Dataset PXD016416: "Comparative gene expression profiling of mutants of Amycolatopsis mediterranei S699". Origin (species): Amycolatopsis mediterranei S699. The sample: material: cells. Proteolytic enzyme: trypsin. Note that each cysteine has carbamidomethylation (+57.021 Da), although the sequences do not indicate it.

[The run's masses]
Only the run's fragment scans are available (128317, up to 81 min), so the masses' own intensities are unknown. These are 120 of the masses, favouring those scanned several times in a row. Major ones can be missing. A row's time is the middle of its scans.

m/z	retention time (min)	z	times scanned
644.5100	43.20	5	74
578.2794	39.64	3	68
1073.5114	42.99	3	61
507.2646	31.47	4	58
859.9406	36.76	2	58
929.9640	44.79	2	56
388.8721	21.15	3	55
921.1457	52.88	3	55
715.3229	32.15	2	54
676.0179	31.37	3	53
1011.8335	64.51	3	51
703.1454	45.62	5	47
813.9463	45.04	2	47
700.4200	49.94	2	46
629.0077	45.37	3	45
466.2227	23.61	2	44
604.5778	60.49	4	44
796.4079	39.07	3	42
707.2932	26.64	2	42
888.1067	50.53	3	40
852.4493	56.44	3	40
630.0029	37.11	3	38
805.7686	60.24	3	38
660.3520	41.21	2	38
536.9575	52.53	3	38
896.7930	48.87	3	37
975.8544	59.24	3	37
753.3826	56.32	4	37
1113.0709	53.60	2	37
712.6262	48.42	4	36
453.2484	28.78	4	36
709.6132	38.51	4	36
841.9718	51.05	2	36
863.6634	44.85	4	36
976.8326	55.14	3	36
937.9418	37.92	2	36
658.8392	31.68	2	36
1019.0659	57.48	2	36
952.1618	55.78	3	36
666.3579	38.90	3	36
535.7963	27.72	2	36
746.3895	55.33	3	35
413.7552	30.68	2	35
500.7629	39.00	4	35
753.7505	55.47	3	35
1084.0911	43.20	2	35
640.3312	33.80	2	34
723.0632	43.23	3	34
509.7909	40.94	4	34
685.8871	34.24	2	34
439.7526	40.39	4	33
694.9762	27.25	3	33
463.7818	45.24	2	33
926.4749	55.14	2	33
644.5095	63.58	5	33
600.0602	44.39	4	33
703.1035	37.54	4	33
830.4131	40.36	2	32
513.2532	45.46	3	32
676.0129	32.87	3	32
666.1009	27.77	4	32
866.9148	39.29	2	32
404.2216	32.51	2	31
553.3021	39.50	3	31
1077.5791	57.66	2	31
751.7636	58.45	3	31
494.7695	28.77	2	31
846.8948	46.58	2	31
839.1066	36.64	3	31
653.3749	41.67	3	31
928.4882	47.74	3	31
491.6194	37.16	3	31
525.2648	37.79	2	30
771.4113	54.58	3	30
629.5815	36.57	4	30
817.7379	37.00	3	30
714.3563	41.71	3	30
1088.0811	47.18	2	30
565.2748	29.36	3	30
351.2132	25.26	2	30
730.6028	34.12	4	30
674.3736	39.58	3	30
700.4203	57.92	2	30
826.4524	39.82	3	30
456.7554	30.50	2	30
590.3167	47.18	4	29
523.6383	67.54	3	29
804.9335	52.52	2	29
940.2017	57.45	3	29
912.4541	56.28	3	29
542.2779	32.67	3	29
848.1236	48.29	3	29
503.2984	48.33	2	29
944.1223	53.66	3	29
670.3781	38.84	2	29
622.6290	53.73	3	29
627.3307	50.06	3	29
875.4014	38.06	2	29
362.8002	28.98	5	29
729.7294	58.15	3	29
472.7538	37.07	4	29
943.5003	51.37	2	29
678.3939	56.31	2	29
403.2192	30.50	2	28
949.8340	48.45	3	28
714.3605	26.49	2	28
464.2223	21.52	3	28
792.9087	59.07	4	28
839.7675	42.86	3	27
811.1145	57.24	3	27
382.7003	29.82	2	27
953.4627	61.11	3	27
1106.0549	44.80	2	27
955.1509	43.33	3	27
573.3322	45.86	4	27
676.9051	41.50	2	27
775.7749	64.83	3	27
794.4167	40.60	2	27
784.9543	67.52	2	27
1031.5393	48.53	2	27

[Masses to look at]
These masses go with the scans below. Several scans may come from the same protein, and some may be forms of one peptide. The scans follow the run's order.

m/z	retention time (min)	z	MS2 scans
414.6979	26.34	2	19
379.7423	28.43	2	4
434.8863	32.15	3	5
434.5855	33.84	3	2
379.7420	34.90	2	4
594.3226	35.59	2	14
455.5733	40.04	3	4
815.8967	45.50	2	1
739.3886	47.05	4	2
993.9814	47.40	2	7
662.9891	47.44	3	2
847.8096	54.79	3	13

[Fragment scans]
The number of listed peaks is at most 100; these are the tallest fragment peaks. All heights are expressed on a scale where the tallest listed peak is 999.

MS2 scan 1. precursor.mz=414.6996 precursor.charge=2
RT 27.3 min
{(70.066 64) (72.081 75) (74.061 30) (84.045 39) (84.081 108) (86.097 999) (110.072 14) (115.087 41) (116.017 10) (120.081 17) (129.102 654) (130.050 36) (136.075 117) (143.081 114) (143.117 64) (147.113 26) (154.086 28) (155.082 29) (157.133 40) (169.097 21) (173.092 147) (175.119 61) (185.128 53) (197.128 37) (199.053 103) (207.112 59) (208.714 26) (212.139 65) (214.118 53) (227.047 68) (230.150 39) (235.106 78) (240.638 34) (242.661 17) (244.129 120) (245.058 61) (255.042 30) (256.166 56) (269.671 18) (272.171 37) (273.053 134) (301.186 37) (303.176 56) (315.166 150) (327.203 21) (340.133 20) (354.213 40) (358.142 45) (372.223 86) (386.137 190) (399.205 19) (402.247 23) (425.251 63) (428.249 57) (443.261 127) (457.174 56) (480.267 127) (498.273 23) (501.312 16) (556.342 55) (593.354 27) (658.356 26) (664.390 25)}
Top hit: no reliable match

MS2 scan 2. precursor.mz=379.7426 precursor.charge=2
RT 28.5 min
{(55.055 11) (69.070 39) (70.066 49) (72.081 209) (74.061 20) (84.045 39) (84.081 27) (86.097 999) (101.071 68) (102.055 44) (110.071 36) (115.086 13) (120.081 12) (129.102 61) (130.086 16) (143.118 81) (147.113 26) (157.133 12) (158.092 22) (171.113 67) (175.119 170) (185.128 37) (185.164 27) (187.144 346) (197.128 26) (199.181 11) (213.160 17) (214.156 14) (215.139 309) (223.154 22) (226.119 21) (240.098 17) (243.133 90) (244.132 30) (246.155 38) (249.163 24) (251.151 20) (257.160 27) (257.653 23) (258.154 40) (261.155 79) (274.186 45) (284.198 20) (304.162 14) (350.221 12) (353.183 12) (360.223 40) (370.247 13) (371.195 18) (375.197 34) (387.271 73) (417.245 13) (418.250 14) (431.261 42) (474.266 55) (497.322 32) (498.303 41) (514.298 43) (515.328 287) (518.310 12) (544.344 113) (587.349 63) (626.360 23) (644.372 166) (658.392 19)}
Top hit: TIIAVNK
Chance of being right: 99%
Protein: Electron transfer flavoprotein alpha subunit (RAM_08405, A0A9R0NT91)
Peak assignments:
| m/z | ion |
|---|---|
| 72.081 | imm V |
| 74.061 | a1 |
| 84.081 | imm K-NH3 |
| 86.097 | imm L/I |
| 129.102 | y1-H2O |
| 130.086 | y1-NH3 |
| 143.118 | int AV-CO |
| 147.113 | y1 |
| 157.133 | int IA-CO |
| 171.113 | int AV |
| 185.128 | int IA |
| 187.144 | a2 |
| 197.128 | b2-H2O |
| 215.139 | b2 |
| 244.132 | y2-NH3 |
| 261.155 | y2 |
| 284.198 | int IAV |
| 360.223 | y3 |
| 431.261 | y4 |
| 544.344 | y5 |

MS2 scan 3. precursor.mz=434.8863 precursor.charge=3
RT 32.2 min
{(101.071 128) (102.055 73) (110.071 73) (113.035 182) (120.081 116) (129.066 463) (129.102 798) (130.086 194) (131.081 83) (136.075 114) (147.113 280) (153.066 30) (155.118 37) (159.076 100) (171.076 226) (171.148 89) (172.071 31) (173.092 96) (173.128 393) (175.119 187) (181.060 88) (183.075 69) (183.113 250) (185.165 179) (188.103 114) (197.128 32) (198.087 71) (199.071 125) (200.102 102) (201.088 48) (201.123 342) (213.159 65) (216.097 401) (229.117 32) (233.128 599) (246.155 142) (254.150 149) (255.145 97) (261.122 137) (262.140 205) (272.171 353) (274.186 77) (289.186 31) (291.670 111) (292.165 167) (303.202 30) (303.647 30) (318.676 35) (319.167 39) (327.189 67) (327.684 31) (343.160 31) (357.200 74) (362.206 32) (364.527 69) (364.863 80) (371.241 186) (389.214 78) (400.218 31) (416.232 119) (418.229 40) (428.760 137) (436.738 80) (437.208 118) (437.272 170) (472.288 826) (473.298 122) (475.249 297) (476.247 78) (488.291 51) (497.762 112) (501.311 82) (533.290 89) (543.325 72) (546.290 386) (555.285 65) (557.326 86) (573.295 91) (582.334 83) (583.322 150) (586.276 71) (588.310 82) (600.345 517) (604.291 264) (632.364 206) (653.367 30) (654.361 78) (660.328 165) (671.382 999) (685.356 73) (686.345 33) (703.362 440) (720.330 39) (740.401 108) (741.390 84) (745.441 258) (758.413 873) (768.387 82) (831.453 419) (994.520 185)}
Top hit: unknown

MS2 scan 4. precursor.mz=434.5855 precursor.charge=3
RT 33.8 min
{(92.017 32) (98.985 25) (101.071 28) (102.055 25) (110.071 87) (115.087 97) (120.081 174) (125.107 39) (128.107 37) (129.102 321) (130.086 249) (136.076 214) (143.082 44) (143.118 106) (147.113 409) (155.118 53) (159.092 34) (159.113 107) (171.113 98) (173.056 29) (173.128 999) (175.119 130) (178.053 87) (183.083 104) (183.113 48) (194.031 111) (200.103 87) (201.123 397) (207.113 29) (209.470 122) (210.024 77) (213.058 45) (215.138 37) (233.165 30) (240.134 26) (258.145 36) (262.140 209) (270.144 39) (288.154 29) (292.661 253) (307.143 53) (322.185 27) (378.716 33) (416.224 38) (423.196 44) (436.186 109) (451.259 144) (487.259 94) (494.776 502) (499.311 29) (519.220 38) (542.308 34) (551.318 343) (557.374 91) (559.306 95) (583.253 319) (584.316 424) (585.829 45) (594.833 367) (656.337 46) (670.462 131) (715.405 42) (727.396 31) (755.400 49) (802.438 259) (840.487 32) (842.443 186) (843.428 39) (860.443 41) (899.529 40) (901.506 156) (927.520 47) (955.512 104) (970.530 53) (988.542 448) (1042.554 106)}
Top hit: LSLSVSRPTVDK
Chance of being right: 99%
Protein: Thymidine phosphorylase (deoA, A0A9R0NRP1)
Peak assignments:
| m/z | ion |
|---|---|
| 129.102 | y1-H2O |
| 130.086 | y1-NH3 |
| 147.113 | y1 |
| 173.128 | a2 |
| 183.113 | b2-H2O |
| 201.123 | b2 |
| 262.140 | y2 |
| 270.144 | int SLS-H2O |
| 288.154 | int SLS |
| 451.259 | y8++ |
| 494.776 | y9++ |
| 542.308 | y10-H2O++ |
| 551.318 | y10++ |
| 559.306 | y5 |
| 585.829 | y11-H2O++ |
| 594.833 | y11++ |
| 715.405 | y6 |
| 802.438 | y7 |
| 840.487 | b8 |
| 901.506 | y8 |
| 970.530 | y9-H2O |
| 988.542 | y9 |

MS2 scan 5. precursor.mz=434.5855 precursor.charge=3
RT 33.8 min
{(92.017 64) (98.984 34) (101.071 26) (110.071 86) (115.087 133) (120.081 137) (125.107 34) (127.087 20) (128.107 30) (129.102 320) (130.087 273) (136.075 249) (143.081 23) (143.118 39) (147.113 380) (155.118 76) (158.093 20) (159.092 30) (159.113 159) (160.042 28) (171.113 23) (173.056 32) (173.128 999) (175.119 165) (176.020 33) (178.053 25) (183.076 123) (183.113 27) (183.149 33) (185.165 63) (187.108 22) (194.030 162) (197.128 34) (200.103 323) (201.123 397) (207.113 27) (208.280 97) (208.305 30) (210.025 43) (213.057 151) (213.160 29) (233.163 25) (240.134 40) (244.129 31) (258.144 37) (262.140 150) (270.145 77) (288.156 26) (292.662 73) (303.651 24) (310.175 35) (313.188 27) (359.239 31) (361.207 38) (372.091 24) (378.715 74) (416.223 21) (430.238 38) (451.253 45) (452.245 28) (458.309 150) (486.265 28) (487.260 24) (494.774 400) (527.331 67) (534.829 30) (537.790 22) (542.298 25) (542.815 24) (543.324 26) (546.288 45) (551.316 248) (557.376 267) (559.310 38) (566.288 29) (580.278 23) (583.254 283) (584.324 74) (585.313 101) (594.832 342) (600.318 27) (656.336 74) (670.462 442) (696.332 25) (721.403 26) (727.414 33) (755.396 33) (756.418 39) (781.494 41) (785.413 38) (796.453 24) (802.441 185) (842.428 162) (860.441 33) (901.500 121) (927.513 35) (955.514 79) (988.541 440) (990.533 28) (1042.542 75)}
The same precursor as scan 4 and at about the same time. Shared peaks include scan 4's y5, y7, y8, y8++, y9, y9++, y10++ and y11++.
Top hit: LSLSVSRPTVDK
Chance of being right: 99%
Protein: Thymidine phosphorylase (deoA, A0A9R0NRP1)
Peak assignments:
| m/z | ion |
|---|---|
| 129.102 | y1-H2O |
| 130.087 | y1-NH3 |
| 147.113 | y1 |
| 159.113 | int SV-CO |
| 173.128 | a2 |
| 183.113 | b2-H2O |
| 187.108 | int SV |
| 201.123 | b2 |
| 244.129 | y2-H2O |
| 262.140 | y2 |
| 270.145 | int SLS-H2O |
| 288.156 | int SLS |
| 361.207 | y3 |
| 430.238 | int SVSR |
| 451.253 | y8++ |
| 486.265 | y9-NH3++ |
| 494.774 | y9++ |
| 551.316 | y10++ |
| 559.310 | y5 |
| 594.832 | y11++ |
| 785.413 | y7-NH3 |
| 802.441 | y7 |
| 901.500 | y8 |
| 988.541 | y9 |

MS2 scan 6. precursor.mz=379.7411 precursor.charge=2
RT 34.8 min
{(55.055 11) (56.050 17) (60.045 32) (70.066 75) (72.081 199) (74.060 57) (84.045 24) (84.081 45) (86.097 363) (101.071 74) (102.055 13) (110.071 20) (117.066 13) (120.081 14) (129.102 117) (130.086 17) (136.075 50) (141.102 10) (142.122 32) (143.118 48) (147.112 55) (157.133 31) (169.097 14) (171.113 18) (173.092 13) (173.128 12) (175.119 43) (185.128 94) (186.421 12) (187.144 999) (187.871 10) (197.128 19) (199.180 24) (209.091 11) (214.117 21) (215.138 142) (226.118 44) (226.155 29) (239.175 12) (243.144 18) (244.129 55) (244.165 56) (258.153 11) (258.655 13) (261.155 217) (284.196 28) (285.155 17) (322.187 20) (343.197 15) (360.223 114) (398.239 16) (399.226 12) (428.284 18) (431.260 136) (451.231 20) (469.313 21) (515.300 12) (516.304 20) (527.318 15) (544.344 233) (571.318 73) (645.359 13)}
The same precursor as scan 2, but 6 min later. Shared peaks include scan 2's b2, y1, y2, y3, y4 and y5.
Top hit: TIIAVNK
Chance of being right: 99%
Protein: Electron transfer flavoprotein alpha subunit (RAM_08405, A0A9R0NT91)
Peak assignments:
| m/z | ion |
|---|---|
| 72.081 | imm V |
| 74.060 | a1 |
| 84.081 | imm K-NH3 |
| 86.097 | imm L/I |
| 129.102 | y1-H2O |
| 130.086 | y1-NH3 |
| 143.118 | int AV-CO |
| 147.112 | y1 |
| 157.133 | int IA-CO |
| 171.113 | int AV |
| 185.128 | int IA |
| 187.144 | a2 |
| 197.128 | b2-H2O |
| 214.117 | int VN |
| 215.138 | b2 |
| 243.144 | y2-H2O |
| 244.129 | y2-NH3 |
| 261.155 | y2 |
| 284.196 | int IAV |
| 285.155 | int AVN |
| 343.197 | y3-NH3 |
| 360.223 | y3 |
| 398.239 | int IAVN |
| 431.260 | y4 |
| 527.318 | y5-NH3 |
| 544.344 | y5 |

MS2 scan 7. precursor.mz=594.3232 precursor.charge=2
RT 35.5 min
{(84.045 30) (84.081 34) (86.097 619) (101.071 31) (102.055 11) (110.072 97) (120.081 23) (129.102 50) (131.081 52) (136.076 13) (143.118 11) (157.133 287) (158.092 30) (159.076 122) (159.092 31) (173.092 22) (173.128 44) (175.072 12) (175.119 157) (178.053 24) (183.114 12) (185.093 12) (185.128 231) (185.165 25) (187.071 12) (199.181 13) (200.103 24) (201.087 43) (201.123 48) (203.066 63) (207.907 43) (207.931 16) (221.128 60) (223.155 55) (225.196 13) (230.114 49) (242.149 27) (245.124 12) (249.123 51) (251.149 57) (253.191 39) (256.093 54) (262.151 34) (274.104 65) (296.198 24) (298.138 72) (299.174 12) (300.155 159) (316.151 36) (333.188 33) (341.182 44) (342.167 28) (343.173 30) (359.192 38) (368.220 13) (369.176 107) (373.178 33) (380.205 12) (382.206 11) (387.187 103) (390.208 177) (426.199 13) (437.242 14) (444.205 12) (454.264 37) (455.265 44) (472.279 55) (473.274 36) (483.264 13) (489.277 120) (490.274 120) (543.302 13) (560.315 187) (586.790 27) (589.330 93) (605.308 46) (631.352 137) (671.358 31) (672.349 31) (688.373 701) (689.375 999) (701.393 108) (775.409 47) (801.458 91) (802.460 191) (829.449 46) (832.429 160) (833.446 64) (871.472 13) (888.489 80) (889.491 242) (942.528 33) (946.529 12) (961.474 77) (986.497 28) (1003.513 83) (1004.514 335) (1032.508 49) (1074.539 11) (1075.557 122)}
Top hit: LADSLGAAVGASR
Chance of being right: 99%
Protein: Electron transfer flavoprotein alpha subunit (RAM_08405, A0A9R0NT91)
Peak assignments:
| m/z | ion |
|---|---|
| 86.097 | imm L/I |
| 131.081 | int AS-CO |
| 157.133 | a2 |
| 158.092 | y1-NH3 |
| 159.076 | int AS |
| 173.128 | int SL-CO |
| 175.072 | int DS-CO |
| 175.119 | y1 |
| 183.114 | int SL-H2O |
| 185.128 | b2 |
| 187.071 | int AD |
| 200.103 | int GAA |
| 201.123 | int SL |
| 203.066 | int DS |
| 242.149 | int LGA |
| 245.124 | y2-NH3 |
| 256.093 | int ADS-H2O |
| 262.151 | y2 |
| 274.104 | int ADS |
| 298.138 | int DSL-H2O |
| 300.155 | b3 |
| 316.151 | int DSL |
| 333.188 | y3 |
| 359.192 | a4 |
| 369.176 | b4-H2O |
| 373.178 | y4-NH3 |
| 387.187 | b4 |
| 390.208 | y4 |
| 489.277 | y5 |
| 560.315 | y6 |
| 631.352 | y7 |
| 688.373 | y8 |
| 801.458 | y9 |
| 888.489 | y10 |
| 986.497 | y11-NH3 |
| 1003.513 | y11 |

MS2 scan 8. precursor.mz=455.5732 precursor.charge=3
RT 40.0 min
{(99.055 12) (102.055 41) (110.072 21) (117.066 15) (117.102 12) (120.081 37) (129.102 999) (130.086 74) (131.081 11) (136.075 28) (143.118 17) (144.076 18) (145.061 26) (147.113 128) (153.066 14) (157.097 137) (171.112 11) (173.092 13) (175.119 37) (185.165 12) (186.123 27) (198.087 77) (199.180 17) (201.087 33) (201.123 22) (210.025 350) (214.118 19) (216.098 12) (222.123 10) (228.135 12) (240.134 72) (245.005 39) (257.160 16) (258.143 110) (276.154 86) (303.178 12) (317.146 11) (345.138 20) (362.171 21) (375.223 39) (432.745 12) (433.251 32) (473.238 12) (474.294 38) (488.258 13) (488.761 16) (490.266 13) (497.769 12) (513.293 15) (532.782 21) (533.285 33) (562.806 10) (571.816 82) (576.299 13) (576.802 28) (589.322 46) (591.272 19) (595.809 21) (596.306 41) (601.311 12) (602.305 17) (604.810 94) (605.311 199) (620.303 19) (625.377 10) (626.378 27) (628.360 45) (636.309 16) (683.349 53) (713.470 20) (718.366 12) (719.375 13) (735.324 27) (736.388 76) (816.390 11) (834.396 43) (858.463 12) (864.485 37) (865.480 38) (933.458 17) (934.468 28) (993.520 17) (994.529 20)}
Top hit: GVGSAEKFDVVEK
Chance of being right: 99%
Protein: Electron transfer flavoprotein alpha subunit (RAM_08405, A0A9R0NT91)
Peak assignments:
| m/z | ion |
|---|---|
| 102.055 | imm E |
| 117.066 | int GS-CO |
| 120.081 | imm F |
| 129.102 | a2 |
| 130.086 | y1-NH3 |
| 145.061 | int GS |
| 147.113 | y1 |
| 157.097 | b2 |
| 173.092 | int AE-CO |
| 186.123 | a3 |
| 198.087 | int GSA-H2O |
| 201.087 | int AE |
| 214.118 | b3 |
| 216.098 | int GSA |
| 258.143 | y2-H2O |
| 276.154 | y2 |
| 345.138 | int GSAE |
| 362.171 | int FDV |
| 375.223 | y3 |
| 432.745 | y7++ |
| 474.294 | y4 |
| 488.258 | y8-H2O++ |
| 490.266 | int KFDV |
| 532.782 | y9++ |
| 576.299 | y10++ |
| 589.322 | y5 |
| 595.809 | y11-H2O++ |
| 604.810 | y11++ |
| 718.366 | y6-H2O |
| 736.388 | y6 |
| 864.485 | y7 |
| 993.520 | y8 |
| 994.529 | y8 isotope |

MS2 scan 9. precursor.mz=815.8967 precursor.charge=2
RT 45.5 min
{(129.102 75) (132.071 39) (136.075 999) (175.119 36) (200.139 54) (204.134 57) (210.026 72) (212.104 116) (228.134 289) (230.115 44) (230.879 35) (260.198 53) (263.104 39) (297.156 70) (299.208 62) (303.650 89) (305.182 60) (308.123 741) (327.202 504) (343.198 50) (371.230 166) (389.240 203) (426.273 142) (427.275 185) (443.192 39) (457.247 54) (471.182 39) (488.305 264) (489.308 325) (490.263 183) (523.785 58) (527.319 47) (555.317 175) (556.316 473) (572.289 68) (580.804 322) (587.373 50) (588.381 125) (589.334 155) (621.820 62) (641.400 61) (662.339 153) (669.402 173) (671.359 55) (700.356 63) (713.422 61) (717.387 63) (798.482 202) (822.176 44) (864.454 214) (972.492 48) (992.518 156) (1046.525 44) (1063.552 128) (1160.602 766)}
Top hit: SGYYPAQFQVGQTGK
Chance of being right: 99%
Protein: Electron transfer flavoprotein alpha subunit (RAM_08405, A0A9R0NT91)
Peak assignments:
| m/z | ion |
|---|---|
| 129.102 | y1-H2O |
| 136.075 | imm Y |
| 200.139 | int QV-CO |
| 204.134 | y2 |
| 212.104 | int QT-H2O |
| 228.134 | int QV |
| 230.115 | int QT |
| 297.156 | int PAQ |
| 305.182 | y3 |
| 308.123 | b3 |
| 443.192 | a4 |
| 471.182 | b4 |
| 490.263 | y5 |
| 572.289 | y11-NH3++ |
| 580.804 | y11++ |
| 589.334 | y6 |
| 662.339 | y12++ |
| 700.356 | y7-NH3 |
| 717.387 | y7 |
| 864.454 | y8 |
| 992.518 | y9 |
| 1046.525 | y10-NH3 |
| 1063.552 | y10 |
| 1160.602 | y11 |

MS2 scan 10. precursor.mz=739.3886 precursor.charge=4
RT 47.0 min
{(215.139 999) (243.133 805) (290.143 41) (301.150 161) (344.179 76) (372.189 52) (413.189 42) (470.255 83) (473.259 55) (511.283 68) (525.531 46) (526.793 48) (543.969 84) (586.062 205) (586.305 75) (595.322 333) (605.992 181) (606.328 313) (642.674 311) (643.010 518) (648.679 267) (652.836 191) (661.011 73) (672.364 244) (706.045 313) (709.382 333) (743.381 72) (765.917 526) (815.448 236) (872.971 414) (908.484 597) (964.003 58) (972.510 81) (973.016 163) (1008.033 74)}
Top hit: unassigned

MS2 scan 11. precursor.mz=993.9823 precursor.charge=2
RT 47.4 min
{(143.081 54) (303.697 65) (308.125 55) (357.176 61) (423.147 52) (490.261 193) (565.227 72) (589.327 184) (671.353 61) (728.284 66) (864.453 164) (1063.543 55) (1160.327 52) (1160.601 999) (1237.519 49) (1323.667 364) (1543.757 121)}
Compared with scan 9, this peptide measures about 356.17 Da heavier. Recurring here: that scan's y5, y6, y8, y10 and y11.
Top hit: AAVDSGYYPAQFQVGQTGK
Chance of being right: 99%
Protein: Electron transfer flavoprotein alpha subunit (RAM_08405, A0A9R0NT91)
Peak assignments:
| m/z | ion |
|---|---|
| 143.081 | b2 |
| 308.125 | int SGY |
| 357.176 | b4 |
| 423.147 | int DSGY |
| 490.261 | y5 |
| 589.327 | y6 |
| 671.353 | int PAQFQV |
| 864.453 | y8 |
| 1063.543 | y10 |
| 1160.601 | y11 |
| 1323.667 | y12 |
| 1543.757 | y14 |

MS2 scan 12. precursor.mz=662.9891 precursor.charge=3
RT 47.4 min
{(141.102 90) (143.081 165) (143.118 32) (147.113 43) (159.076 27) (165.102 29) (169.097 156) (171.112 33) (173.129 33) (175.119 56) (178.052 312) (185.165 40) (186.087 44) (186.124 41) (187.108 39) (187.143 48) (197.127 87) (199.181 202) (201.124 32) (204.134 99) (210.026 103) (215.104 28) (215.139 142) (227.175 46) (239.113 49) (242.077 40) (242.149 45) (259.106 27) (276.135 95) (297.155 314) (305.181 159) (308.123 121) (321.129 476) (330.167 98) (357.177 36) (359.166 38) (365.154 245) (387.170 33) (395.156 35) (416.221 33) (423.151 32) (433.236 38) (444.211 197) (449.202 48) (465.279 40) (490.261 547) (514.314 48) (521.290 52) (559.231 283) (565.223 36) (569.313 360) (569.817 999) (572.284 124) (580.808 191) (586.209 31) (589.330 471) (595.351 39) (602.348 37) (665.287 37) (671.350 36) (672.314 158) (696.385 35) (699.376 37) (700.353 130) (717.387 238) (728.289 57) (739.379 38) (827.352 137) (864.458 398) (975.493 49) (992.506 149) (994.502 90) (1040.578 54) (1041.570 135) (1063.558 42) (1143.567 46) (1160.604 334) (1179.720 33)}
Same neutral mass as scan 11, at another charge and at about the same time. The peaks in common include scan 11's b2, b4, y5, y6, y8, y10 and y11.
Top hit: AAVDSGYYPAQFQVGQTGK
Chance of being right: 99%
Protein: Electron transfer flavoprotein alpha subunit (RAM_08405, A0A9R0NT91)
Peak assignments:
| m/z | ion |
|---|---|
| 143.081 | b2 |
| 147.113 | y1 |
| 186.124 | y2-H2O |
| 187.108 | y2-NH3 |
| 204.134 | y2 |
| 242.149 | b3 |
| 297.155 | int PAQ |
| 305.181 | y3 |
| 308.123 | int SGY |
| 357.177 | b4 |
| 423.151 | int DSGY |
| 433.236 | y4 |
| 444.211 | b5 |
| 490.261 | y5 |
| 572.284 | y11-NH3++ |
| 580.808 | y11++ |
| 589.330 | y6 |
| 671.350 | int PAQFQV |
| 699.376 | y7-H2O |
| 700.353 | y7-NH3 |
| 717.387 | y7 |
| 827.352 | b8 |
| 864.458 | y8 |
| 975.493 | y9-NH3 |
| 992.506 | y9 |
| 1063.558 | y10 |
| 1143.567 | y11-NH3 |
| 1160.604 | y11 |

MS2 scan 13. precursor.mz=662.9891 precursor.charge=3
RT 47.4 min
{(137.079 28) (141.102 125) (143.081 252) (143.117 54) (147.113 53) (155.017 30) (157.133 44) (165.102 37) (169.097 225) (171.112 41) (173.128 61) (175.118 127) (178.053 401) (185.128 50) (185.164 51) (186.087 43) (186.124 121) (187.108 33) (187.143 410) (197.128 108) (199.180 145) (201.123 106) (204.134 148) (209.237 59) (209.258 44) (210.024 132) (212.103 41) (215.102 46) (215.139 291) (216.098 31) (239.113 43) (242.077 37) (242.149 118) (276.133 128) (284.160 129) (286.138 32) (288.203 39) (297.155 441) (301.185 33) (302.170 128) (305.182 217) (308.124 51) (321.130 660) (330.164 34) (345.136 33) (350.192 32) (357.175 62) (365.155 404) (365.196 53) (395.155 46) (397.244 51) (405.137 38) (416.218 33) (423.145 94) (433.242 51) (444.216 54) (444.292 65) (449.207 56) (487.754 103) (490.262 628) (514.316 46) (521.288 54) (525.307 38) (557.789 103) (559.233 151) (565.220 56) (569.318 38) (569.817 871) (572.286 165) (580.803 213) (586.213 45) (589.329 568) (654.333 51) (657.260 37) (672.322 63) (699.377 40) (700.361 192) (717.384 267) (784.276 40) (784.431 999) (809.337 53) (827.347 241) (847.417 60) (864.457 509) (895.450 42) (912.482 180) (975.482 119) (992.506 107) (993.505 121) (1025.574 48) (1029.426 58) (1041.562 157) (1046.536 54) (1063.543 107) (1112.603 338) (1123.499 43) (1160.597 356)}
Same precursor as scan 12 and at about the same time. Shared peaks include scan 12's y5, y6, y7, y8, y9, y10, y11 and y11++.
Top hit: AAVDSGYYPAQFQVGQTGK
Chance of being right: 99%
Protein: Electron transfer flavoprotein alpha subunit (RAM_08405, A0A9R0NT91)
Peak assignments:
| m/z | ion |
|---|---|
| 143.081 | b2 |
| 147.113 | y1 |
| 186.124 | y2-H2O |
| 187.108 | y2-NH3 |
| 204.134 | y2 |
| 242.149 | b3 |
| 286.138 | int AVD |
| 297.155 | int PAQ |
| 305.182 | y3 |
| 308.124 | int SGY |
| 350.192 | y7-H2O++ |
| 357.175 | b4 |
| 416.218 | y4-NH3 |
| 433.242 | y4 |
| 444.216 | b5 |
| 487.754 | y9-H2O++ |
| 490.262 | y5 |
| 572.286 | y11-NH3++ |
| 580.803 | y11++ |
| 589.329 | y6 |
| 699.377 | y7-H2O |
| 700.361 | y7-NH3 |
| 717.384 | y7 |
| 809.337 | b8-H2O |
| 827.347 | b8 |
| 847.417 | y8-NH3 |
| 864.457 | y8 |
| 975.482 | y9-NH3 |
| 992.506 | y9 |
| 993.505 | y9 isotope |
| 1046.536 | y10-NH3 |
| 1063.543 | y10 |
| 1123.499 | b11 |
| 1160.597 | y11 |
Probably co-isolated: TISLQPQDGLVR, charge 2, m/z 663.87; its peaks: y1 175.118, b2 215.139, b3 302.170, y4 444.292, y7 784.431, y8 912.482, y9 1025.574, y10 1112.603

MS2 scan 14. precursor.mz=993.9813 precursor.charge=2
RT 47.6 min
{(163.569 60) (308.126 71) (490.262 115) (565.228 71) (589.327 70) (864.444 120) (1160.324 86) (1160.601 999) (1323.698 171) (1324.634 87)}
The same precursor as scan 11 and at about the same time. The peaks in common include that scan's y5, y6, y8 and y11.
Top hit: AAVDSGYYPAQFQVGQTGK
Chance of being right: 60%
Protein: Electron transfer flavoprotein alpha subunit (RAM_08405, A0A9R0NT91), if the peptide is right
Peak assignments:
| m/z | ion |
|---|---|
| 308.126 | int SGY |
| 490.262 | y5 |
| 589.327 | y6 |
| 864.444 | y8 |
| 1160.601 | y11 |

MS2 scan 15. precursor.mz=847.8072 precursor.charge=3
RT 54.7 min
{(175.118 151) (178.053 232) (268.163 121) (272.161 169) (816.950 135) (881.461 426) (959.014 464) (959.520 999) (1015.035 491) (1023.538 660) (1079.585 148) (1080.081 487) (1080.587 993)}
Top hit: no confident match

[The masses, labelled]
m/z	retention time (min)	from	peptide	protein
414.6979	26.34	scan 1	not assigned	-
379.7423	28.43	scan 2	TIIAVNK	Electron transfer flavoprotein alpha subunit (A0A9R0NT91)
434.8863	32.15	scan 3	not assigned	-
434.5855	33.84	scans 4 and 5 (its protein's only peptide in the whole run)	LSLSVSRPTVDK	deoA (rests on one peptide)
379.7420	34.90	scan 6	TIIAVNK	Electron transfer flavoprotein alpha subunit (A0A9R0NT91)
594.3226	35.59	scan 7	LADSLGAAVGASR	Electron transfer flavoprotein alpha subunit (A0A9R0NT91)
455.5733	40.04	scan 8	GVGSAEKFDVVEK	Electron transfer flavoprotein alpha subunit (A0A9R0NT91)
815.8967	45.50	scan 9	SGYYPAQFQVGQTGK	Electron transfer flavoprotein alpha subunit (A0A9R0NT91)
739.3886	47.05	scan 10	not assigned	-
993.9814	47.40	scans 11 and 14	AAVDSGYYPAQFQVGQTGK	Electron transfer flavoprotein alpha subunit (A0A9R0NT91)
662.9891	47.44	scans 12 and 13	AAVDSGYYPAQFQVGQTGK	Electron transfer flavoprotein alpha subunit (A0A9R0NT91)
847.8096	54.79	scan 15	not assigned	-

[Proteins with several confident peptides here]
- Scans 2, 6, 7, 8, 9, 11, 12 and 13: 5 peptides of Electron transfer flavoprotein alpha subunit (RAM_08405, A0A9R0NT91). These scans cover residues 208-252 and 279-285 of its 319 residues. Scan 14 may belong here too.